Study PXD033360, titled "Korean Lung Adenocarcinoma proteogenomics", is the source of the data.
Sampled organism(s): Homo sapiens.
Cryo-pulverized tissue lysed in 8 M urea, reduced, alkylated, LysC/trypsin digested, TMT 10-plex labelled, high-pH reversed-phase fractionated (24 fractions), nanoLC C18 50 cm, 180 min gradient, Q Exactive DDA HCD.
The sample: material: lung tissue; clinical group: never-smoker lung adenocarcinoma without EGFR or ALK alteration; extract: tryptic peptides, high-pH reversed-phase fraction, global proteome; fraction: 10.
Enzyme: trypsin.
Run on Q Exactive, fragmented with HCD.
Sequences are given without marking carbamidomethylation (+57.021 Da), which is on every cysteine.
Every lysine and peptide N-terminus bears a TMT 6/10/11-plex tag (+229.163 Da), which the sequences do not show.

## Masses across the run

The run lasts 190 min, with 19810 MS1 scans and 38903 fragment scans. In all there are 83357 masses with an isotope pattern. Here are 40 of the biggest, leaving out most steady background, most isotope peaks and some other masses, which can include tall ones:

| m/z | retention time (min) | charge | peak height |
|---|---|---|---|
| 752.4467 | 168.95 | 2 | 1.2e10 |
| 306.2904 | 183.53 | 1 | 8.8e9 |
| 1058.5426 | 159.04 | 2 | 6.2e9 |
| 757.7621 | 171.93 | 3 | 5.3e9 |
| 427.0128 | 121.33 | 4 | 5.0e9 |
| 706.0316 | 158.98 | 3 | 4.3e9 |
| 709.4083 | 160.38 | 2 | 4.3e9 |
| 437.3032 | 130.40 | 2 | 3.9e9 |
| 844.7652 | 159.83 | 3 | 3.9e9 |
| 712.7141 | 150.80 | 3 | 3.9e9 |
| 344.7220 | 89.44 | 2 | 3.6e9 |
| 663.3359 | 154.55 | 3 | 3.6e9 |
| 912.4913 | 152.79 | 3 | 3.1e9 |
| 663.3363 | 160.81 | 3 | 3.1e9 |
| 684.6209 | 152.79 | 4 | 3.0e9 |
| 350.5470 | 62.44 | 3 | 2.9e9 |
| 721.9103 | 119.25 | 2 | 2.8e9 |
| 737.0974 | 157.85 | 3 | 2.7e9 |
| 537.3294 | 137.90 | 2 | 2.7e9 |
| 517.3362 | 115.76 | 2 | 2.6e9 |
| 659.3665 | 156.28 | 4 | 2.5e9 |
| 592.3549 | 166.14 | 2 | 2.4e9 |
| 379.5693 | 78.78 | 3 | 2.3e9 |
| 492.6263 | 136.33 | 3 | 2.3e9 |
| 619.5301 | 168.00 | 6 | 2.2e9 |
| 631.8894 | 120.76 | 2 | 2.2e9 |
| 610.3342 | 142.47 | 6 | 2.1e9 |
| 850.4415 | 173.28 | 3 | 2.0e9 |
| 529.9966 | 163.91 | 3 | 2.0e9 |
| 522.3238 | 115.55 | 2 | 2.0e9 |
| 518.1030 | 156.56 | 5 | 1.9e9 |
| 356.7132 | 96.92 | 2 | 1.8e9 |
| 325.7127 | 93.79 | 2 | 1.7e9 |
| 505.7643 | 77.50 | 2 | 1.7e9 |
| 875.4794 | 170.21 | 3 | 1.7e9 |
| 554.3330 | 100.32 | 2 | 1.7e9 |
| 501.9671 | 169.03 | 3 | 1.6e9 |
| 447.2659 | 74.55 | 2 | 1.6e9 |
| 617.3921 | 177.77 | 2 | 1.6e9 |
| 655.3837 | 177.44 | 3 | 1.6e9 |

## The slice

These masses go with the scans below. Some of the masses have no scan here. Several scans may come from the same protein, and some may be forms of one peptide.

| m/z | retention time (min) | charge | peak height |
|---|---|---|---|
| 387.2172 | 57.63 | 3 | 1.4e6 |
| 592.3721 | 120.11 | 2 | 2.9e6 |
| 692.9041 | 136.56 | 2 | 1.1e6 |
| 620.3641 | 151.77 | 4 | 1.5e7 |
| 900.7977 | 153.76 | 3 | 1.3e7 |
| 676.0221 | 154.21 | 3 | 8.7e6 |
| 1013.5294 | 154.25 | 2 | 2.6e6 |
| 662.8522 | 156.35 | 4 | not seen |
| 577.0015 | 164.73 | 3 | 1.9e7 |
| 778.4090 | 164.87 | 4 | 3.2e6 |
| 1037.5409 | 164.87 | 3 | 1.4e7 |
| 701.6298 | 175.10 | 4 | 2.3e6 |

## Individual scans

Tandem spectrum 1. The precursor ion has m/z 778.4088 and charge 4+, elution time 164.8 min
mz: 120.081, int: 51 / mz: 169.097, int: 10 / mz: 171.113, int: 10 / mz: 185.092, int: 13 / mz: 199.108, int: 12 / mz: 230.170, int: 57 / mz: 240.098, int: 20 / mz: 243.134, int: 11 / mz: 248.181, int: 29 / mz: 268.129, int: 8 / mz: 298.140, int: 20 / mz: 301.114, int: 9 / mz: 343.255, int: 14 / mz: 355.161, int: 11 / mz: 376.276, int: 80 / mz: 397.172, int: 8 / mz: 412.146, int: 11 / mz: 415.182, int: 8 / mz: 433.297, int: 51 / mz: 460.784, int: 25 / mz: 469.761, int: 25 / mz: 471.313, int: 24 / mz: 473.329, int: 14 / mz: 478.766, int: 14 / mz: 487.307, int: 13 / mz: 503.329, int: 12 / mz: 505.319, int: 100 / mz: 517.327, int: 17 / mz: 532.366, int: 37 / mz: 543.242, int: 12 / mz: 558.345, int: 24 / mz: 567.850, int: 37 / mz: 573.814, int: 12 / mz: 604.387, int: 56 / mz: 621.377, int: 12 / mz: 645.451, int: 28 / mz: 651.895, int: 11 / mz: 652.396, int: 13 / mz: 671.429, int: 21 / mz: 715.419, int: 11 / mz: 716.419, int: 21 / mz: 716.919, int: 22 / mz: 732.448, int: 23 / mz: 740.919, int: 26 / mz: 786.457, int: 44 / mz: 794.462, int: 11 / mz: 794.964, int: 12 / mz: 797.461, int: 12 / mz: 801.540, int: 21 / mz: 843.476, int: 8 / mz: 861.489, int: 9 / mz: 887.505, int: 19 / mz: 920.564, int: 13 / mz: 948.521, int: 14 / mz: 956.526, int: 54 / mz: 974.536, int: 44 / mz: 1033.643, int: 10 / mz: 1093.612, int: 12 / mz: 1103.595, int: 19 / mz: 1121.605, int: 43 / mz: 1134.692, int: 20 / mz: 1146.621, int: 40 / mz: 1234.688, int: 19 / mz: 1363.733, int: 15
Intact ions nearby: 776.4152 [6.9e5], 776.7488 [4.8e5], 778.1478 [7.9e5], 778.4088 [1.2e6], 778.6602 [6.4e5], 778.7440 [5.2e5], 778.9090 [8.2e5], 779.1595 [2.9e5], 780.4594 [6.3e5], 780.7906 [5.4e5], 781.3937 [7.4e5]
Candidate peptides:
* LQSLDTSFLEQGDVTTPTSEQVEK 0.99
Source protein: Mevalonate kinase (MVK, Q03426)
Explained peaks:
- 376.276: y1
- 505.319: y2
- 604.387: y3
- 732.448: y4
- 861.489: y5
- 948.521: y6
- 1146.621: y8
- 573.814: y8 2+
- 343.255: b1
- 471.313: b2
- 558.345: b3
- 671.429: b4
- 786.457: b5
- 887.505: b6
- 974.536: b7
- 1121.605: b8
- 1234.688: b9
- 1363.733: b10
- 487.307: y2-H2O
- 715.419: y4-NH3
- 843.476: y5-H2O
- 956.526: b7-H2O
- 1103.595: b8-H2O
- 1093.612: a8
- 171.113: int TP-CO
- 199.108: int TP
- 243.134: int LE
- 301.114: int QGD
- 415.182: int PTSE
- 543.242: int PTSEQ
- 120.081: F immonium
- 230.170: whole tag

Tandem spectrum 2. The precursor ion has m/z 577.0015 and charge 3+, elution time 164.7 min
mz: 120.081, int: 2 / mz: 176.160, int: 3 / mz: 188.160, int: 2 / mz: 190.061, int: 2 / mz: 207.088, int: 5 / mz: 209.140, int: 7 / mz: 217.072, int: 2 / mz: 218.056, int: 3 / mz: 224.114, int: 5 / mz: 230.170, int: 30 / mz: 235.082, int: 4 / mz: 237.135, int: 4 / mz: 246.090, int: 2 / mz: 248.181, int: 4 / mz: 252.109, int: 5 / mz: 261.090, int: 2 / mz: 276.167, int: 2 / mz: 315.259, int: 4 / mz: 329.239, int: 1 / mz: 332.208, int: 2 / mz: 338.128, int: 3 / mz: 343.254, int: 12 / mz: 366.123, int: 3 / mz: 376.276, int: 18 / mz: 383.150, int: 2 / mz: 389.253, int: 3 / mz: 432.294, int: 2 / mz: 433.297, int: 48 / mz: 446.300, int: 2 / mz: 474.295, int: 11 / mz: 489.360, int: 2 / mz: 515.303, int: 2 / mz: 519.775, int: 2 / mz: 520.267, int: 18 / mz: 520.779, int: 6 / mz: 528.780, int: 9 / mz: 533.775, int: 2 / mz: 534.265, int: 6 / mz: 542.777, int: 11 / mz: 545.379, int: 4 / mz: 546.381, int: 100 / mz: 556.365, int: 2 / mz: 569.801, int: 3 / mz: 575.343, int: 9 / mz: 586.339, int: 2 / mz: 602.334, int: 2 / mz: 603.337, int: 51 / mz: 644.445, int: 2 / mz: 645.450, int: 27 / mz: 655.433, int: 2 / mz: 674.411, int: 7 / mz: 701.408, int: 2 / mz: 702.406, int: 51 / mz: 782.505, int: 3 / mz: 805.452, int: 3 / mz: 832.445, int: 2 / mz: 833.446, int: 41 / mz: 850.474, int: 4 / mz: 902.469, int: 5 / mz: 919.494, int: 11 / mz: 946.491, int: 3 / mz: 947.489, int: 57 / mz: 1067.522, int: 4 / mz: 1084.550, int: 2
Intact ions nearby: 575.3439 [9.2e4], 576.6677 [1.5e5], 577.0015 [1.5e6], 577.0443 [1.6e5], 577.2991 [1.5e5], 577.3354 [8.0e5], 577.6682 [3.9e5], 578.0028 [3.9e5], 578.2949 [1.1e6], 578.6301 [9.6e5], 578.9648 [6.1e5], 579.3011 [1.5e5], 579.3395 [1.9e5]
Candidate peptides:
* LMEVMNHVLGK 0.99
Source protein: Villin-1 (VIL1, P09327)
Explained peaks:
- 376.276: y1
- 433.297: y2
- 546.381: y3
- 645.450: y4
- 782.505: y5
- 343.254: b1
- 474.295: b2
- 603.337: b3
- 702.406: b4
- 833.446: b5
- 947.489: b6
- 1084.550: b7
- 542.777: b7 2+
- 1067.522: b7-NH3
- 533.775: b7-H2O 2+
- 534.265: b7-NH3 2+
- 315.259: a1
- 446.300: a2
- 575.343: a3
- 674.411: a4
- 805.452: a5
- 919.494: a6
- 209.140: int HV-CO
- 224.114: int NH-CO
- 237.135: int HV
- 246.090: int MN
- 252.109: int NH
- 261.090: int ME
- 383.150: int MNH
- 230.170: whole tag

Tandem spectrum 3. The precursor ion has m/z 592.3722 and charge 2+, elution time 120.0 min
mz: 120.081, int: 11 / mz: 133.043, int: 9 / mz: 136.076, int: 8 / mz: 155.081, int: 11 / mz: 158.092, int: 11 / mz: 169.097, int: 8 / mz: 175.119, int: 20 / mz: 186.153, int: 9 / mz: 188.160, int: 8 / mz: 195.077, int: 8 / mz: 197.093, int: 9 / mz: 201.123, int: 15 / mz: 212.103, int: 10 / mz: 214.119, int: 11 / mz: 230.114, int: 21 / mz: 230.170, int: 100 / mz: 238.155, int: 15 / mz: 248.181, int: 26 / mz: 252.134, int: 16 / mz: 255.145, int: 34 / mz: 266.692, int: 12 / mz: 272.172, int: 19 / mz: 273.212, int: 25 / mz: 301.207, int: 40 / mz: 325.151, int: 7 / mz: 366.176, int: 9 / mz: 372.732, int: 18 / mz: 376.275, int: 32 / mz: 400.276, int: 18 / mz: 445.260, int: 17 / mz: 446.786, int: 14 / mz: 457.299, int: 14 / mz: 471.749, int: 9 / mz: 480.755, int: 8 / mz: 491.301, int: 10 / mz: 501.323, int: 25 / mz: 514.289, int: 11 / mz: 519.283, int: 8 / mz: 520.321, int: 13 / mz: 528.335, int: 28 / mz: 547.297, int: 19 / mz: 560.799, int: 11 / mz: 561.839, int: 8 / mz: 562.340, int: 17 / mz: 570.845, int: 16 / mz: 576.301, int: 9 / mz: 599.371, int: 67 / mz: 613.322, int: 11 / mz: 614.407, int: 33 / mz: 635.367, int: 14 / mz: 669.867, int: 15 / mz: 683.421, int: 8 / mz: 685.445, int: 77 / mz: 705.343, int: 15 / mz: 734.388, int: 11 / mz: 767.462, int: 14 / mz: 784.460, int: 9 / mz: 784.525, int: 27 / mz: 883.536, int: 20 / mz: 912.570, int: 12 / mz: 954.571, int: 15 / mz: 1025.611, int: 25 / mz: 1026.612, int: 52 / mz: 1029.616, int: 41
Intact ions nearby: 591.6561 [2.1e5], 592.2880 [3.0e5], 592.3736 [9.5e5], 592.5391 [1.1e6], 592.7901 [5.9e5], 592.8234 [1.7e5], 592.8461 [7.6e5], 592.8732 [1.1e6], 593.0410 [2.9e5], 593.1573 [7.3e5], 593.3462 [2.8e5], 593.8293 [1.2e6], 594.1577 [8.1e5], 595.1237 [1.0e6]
Candidate peptides:
* AVTLAVQPR 0.99
Source protein: TATA-binding protein-associated factor 172 (BTAF1, O14981)
Explained peaks:
- 175.119: y1
- 272.172: y2
- 683.421: y6
- 784.460: y7
- 883.536: y8
- 301.207: b1
- 400.276: b2
- 501.323: b3
- 614.407: b4
- 685.445: b5
- 912.570: b7
- 158.092: y1-NH3
- 255.145: y2-NH3
- 273.212: a1
- 230.170: whole tag

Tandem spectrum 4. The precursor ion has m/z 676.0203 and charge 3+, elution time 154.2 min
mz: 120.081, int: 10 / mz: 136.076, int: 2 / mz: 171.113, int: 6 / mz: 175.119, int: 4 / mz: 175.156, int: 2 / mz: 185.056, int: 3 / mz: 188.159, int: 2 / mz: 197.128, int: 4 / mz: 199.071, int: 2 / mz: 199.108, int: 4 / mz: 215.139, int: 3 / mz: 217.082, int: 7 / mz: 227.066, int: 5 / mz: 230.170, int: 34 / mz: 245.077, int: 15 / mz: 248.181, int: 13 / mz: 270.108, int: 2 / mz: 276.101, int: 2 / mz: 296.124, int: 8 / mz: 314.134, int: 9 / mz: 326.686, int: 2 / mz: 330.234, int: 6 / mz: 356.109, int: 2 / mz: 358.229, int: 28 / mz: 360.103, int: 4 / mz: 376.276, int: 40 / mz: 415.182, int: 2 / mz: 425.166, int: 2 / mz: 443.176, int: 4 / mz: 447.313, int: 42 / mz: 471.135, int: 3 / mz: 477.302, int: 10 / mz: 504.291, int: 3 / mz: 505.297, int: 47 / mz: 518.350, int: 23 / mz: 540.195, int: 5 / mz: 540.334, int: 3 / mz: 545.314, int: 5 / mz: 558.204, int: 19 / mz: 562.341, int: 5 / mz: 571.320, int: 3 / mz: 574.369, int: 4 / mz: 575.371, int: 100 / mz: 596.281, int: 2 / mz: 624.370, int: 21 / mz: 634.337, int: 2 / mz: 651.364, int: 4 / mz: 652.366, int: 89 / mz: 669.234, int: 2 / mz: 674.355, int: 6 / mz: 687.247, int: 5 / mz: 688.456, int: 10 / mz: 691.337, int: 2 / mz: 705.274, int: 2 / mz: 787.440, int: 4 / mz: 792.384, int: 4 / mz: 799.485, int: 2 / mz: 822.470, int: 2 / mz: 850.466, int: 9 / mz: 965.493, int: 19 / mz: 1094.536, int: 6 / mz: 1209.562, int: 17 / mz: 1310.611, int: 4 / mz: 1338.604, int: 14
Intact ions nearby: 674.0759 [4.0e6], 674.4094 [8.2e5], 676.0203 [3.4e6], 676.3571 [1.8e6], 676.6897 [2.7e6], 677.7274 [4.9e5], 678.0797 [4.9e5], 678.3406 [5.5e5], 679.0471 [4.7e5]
Candidate peptides:
* QFFPTDEDEIGAAK 0.99
Source protein: Prolyl 4-hydroxylase subunit alpha-2 (P4HA2, O15460)
Explained peaks:
- 376.276: y1
- 447.313: y2
- 518.350: y3
- 575.371: y4
- 688.456: y5
- 358.229: b1
- 505.297: b2
- 652.366: b3
- 850.466: b5
- 965.493: b6
- 1094.536: b7
- 1209.562: b8
- 1338.604: b9
- 799.485: y6-H2O
- 330.234: a1
- 477.302: a2
- 624.370: a3
- 822.470: a5
- 1310.611: a9
- 171.113: int IG
- 199.071: int TD-H2O
- 199.108: int PT
- 217.082: int TD
- 227.066: int DE-H2O
- 245.077: int DE
- 296.124: int PTD-H2O
- 314.134: int PTD
- 360.103: int DED
- 415.182: int DEIG
- 443.176: int PTDE
- 558.204: int PTDED
- 687.247: int PTDEDE
- 120.081: F immonium
- 230.170: whole tag

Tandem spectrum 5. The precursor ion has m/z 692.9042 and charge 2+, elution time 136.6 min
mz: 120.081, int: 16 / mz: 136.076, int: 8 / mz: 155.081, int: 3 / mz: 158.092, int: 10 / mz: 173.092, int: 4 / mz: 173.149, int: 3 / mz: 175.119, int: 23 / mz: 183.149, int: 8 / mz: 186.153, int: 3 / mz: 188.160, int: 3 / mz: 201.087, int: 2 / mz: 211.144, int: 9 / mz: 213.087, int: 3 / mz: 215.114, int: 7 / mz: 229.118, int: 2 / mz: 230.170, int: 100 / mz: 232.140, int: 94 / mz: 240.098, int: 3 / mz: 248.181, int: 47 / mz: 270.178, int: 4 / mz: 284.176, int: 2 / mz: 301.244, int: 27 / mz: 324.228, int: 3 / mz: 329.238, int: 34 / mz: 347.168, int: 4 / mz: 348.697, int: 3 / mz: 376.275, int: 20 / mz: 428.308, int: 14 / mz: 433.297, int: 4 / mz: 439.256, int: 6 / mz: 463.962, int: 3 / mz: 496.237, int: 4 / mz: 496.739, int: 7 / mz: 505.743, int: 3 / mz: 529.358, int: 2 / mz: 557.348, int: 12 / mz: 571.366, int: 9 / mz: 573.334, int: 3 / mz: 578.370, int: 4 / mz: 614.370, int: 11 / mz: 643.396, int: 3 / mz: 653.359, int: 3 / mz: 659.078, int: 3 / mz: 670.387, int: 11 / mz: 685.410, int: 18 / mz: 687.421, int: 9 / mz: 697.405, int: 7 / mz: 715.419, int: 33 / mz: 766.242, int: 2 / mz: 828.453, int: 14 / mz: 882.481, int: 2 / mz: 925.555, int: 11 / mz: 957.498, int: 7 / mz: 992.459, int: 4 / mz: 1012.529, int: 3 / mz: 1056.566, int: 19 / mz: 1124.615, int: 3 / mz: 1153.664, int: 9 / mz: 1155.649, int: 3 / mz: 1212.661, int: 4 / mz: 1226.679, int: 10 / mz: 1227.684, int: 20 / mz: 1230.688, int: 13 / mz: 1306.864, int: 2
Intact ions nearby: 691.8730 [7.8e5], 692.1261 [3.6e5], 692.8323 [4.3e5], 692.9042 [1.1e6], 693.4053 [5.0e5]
Candidate peptides:
* VVEGTPLIDGR 0.99
Source protein: Delta(14)-sterol reductase LBR (LBR, Q14739)
Explained peaks:
- 175.119: y1
- 232.140: y2
- 347.168: y3
- 573.334: y5
- 670.387: y6
- 828.453: y8
- 957.498: y9
- 1056.566: y10
- 329.238: b1
- 428.308: b2
- 557.348: b3
- 614.370: b4
- 715.419: b5
- 925.555: b7
- 1153.664: b9
- 158.092: y1-NH3
- 215.114: y2-NH3
- 653.359: y6-NH3
- 697.405: b5-H2O
- 301.244: a1
- 529.358: a3
- 687.421: a5
- 183.149: int PL-CO
- 211.144: int PL
- 229.118: int VE
- 324.228: int PLI
- 439.256: int PLID
- 230.170: whole tag

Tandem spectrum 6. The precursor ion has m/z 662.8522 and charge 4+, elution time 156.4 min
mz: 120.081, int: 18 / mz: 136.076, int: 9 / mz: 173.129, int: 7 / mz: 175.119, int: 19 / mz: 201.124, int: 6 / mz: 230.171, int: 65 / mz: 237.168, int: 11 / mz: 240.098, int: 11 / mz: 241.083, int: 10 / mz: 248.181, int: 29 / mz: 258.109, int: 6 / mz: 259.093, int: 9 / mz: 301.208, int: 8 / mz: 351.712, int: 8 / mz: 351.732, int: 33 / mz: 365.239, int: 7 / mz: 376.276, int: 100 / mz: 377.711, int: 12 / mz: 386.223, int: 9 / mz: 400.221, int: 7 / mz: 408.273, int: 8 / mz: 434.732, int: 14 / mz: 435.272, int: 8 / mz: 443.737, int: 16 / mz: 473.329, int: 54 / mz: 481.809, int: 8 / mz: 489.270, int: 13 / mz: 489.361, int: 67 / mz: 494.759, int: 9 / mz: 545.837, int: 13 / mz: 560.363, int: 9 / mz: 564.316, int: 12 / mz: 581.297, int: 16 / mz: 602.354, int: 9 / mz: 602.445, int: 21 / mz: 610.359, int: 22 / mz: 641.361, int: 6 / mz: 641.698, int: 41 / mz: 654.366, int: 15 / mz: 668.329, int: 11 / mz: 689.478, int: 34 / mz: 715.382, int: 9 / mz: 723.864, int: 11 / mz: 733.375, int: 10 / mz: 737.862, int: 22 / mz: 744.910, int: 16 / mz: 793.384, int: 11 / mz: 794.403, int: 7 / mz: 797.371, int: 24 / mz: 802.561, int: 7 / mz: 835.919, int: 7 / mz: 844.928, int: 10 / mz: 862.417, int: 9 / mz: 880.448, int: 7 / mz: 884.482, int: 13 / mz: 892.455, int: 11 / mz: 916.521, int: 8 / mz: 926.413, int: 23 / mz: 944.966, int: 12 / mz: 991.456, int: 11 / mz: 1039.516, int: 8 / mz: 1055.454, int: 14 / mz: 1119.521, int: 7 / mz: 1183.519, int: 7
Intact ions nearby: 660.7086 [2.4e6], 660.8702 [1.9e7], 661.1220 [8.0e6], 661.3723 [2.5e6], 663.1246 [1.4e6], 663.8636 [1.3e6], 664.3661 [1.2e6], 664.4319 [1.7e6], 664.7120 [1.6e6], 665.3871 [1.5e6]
Candidate peptides:
* AELGN(deam)SRDWSQITAEVTSPK 0.90
Source protein: Villin-1 (VIL1, P09327)
Explained peaks:
- 376.276: y1
- 473.329: y2
- 237.168: y2 2+
- 560.363: y3
- 301.208: b1
- 715.382: b5
- 737.862: b11 2+
- 794.403: b12 2+
- 844.928: b13 2+
- 880.448: b14 2+
- 944.966: b15 2+
- 835.919: b13-H2O 2+
- 230.171: whole tag

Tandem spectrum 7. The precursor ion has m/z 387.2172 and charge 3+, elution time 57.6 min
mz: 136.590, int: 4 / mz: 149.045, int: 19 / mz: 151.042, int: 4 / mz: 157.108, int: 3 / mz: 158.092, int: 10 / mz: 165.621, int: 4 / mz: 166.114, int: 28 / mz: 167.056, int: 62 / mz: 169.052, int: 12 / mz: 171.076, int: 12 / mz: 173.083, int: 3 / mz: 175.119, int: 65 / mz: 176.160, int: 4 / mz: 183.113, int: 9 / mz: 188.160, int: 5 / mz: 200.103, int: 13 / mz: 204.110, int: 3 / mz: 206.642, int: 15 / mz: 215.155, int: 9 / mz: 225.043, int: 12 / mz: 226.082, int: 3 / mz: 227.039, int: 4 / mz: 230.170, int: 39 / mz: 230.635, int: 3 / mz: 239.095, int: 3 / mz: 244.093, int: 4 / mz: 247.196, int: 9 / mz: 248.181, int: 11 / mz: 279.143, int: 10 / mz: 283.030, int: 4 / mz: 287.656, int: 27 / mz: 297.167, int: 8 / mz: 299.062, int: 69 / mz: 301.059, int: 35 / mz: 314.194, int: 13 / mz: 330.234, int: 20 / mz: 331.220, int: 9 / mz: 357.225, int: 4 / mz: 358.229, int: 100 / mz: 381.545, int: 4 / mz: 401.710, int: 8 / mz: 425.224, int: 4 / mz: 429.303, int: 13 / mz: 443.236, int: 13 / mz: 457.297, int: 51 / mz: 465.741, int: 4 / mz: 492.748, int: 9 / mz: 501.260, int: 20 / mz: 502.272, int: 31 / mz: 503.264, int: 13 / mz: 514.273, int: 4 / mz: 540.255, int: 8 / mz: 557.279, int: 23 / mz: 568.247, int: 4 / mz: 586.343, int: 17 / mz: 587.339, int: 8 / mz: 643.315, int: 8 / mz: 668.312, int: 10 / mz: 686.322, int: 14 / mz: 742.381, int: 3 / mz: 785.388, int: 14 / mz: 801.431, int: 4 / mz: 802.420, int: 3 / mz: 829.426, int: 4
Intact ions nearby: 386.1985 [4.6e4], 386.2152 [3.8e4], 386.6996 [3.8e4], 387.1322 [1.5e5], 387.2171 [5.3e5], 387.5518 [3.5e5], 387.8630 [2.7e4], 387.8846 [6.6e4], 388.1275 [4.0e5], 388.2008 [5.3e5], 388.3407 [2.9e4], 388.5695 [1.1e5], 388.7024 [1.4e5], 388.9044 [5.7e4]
Candidate peptides:
* QVENERR 0.99
Source protein: Pinin (PNN, Q9H307)
Explained peaks:
- 175.119: y1
- 331.220: y2
- 166.114: y2 2+
- 230.635: y3 2+
- 287.656: y4 2+
- 802.420: y6
- 401.710: y6 2+
- 358.229: b1
- 457.297: b2
- 586.343: b3
- 829.426: b5
- 157.108: y1-H2O
- 158.092: y1-NH3
- 314.194: y2-NH3
- 443.236: y3-NH3
- 557.279: y4-NH3
- 279.143: y4-NH3 2+
- 686.322: y5-NH3
- 785.388: y6-NH3
- 330.234: a1
- 429.303: a2
- 801.431: a5
- 381.545: precursor-NH3 3+
- 226.082: int EN-H2O
- 244.093: int EN
- 230.170: whole tag

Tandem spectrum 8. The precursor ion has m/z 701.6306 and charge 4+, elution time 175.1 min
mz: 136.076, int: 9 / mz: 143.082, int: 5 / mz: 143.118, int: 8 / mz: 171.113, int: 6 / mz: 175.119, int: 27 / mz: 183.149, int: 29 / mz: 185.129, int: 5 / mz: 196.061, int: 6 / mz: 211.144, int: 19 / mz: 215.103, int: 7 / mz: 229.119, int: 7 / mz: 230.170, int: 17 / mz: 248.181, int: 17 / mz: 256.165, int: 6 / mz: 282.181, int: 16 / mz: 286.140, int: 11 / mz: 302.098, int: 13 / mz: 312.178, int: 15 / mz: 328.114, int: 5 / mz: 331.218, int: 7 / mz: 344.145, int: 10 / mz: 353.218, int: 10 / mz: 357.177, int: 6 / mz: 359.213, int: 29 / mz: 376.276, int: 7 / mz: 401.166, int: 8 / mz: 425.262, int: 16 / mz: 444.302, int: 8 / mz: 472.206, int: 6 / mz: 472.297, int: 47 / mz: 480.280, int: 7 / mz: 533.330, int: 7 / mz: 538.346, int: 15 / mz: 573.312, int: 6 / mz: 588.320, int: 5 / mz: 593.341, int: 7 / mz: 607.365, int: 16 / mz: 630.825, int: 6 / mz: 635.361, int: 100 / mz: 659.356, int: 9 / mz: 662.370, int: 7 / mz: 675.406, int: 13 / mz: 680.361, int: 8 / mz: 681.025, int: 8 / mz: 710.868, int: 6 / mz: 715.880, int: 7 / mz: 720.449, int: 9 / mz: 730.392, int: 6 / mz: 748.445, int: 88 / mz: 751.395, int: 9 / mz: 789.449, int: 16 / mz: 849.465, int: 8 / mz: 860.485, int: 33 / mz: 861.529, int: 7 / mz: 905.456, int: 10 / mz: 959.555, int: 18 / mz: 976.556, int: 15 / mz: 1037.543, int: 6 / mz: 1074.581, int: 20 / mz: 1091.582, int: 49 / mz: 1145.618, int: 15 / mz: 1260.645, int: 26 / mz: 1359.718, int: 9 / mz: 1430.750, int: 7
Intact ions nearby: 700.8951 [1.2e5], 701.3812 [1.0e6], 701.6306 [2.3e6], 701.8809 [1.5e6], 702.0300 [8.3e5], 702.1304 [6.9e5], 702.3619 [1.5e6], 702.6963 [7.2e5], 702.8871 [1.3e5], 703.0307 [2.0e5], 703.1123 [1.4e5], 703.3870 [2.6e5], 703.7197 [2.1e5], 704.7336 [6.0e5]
Candidate peptides:
* ELYLLDDPLAAVDADVANHLLHR as its M+1 isotope 0.99
Source protein: ATP-binding cassette sub-family C member 10 (ABCC10, Q5T3U5)
Explained peaks:
- 175.119: y1
- 312.178: y2
- 425.262: y3
- 538.346: y4
- 675.406: y5
- 789.449: y6
- 860.485: y7
- 959.555: y8
- 480.280: y8 2+
- 1074.581: y9
- 1145.618: y10
- 573.312: y10 2+
- 1260.645: y11
- 630.825: y11 2+
- 1359.718: y12
- 680.361: y12 2+
- 1430.750: y13
- 715.880: y13 2+
- 751.395: y14 2+
- 359.213: b1
- 472.297: b2
- 635.361: b3
- 748.445: b4
- 861.529: b5
- 976.556: b6
- 1091.582: b7
- 331.218: a1
- 444.302: a2
- 607.365: a3
- 720.449: a4
- 143.082: int AA
- 143.118: int AV-CO
- 171.113: int AV
- 183.149: int PL-CO
- 185.129: int LA
- 211.144: int PL
- 215.103: int VD
- 229.119: int LD
- 256.165: int LAA
- 282.181: int PLA
- 286.140: int AVD
- 302.098: int DAD
- 328.114: int DDP
- 344.145: int LDD
- 353.218: int PLAA
- 357.177: int AAVD
- 401.166: int VDAD
- 136.076: Y immonium
- 230.170: whole tag

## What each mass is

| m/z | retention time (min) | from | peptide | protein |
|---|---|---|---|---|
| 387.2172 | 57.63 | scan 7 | QVENERR | PNN |
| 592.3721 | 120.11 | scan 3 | AVTLAVQPR | BTAF1 |
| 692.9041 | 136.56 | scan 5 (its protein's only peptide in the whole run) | VVEGTPLIDGR | LBR (rests on one peptide) |
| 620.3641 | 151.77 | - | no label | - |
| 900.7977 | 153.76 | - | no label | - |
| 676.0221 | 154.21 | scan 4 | QFFPTDEDEIGAAK | P4HA2 |
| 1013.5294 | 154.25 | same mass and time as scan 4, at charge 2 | QFFPTDEDEIGAAK | P4HA2 |
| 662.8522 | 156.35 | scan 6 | AELGN(deam)SRDWSQITAEVTSPK | VIL1 |
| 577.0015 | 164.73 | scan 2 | LMEVMNHVLGK | VIL1 |
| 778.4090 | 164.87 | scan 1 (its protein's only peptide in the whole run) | LQSLDTSFLEQGDVTTPTSEQVEK | MVK (rests on one peptide) |
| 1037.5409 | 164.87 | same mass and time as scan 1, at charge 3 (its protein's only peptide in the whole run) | LQSLDTSFLEQGDVTTPTSEQVEK | MVK (rests on one peptide) |
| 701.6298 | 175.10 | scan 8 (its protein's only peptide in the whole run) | ELYLLDDPLAAVDADVANHLLHR as its M+1 isotope | ABCC10 (rests on one peptide) |

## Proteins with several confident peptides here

- Scans 2 and 6: 2 peptides of Villin-1 (VIL1, P09327). These scans cover residues 222-232 and 730-749 of its 827 residues.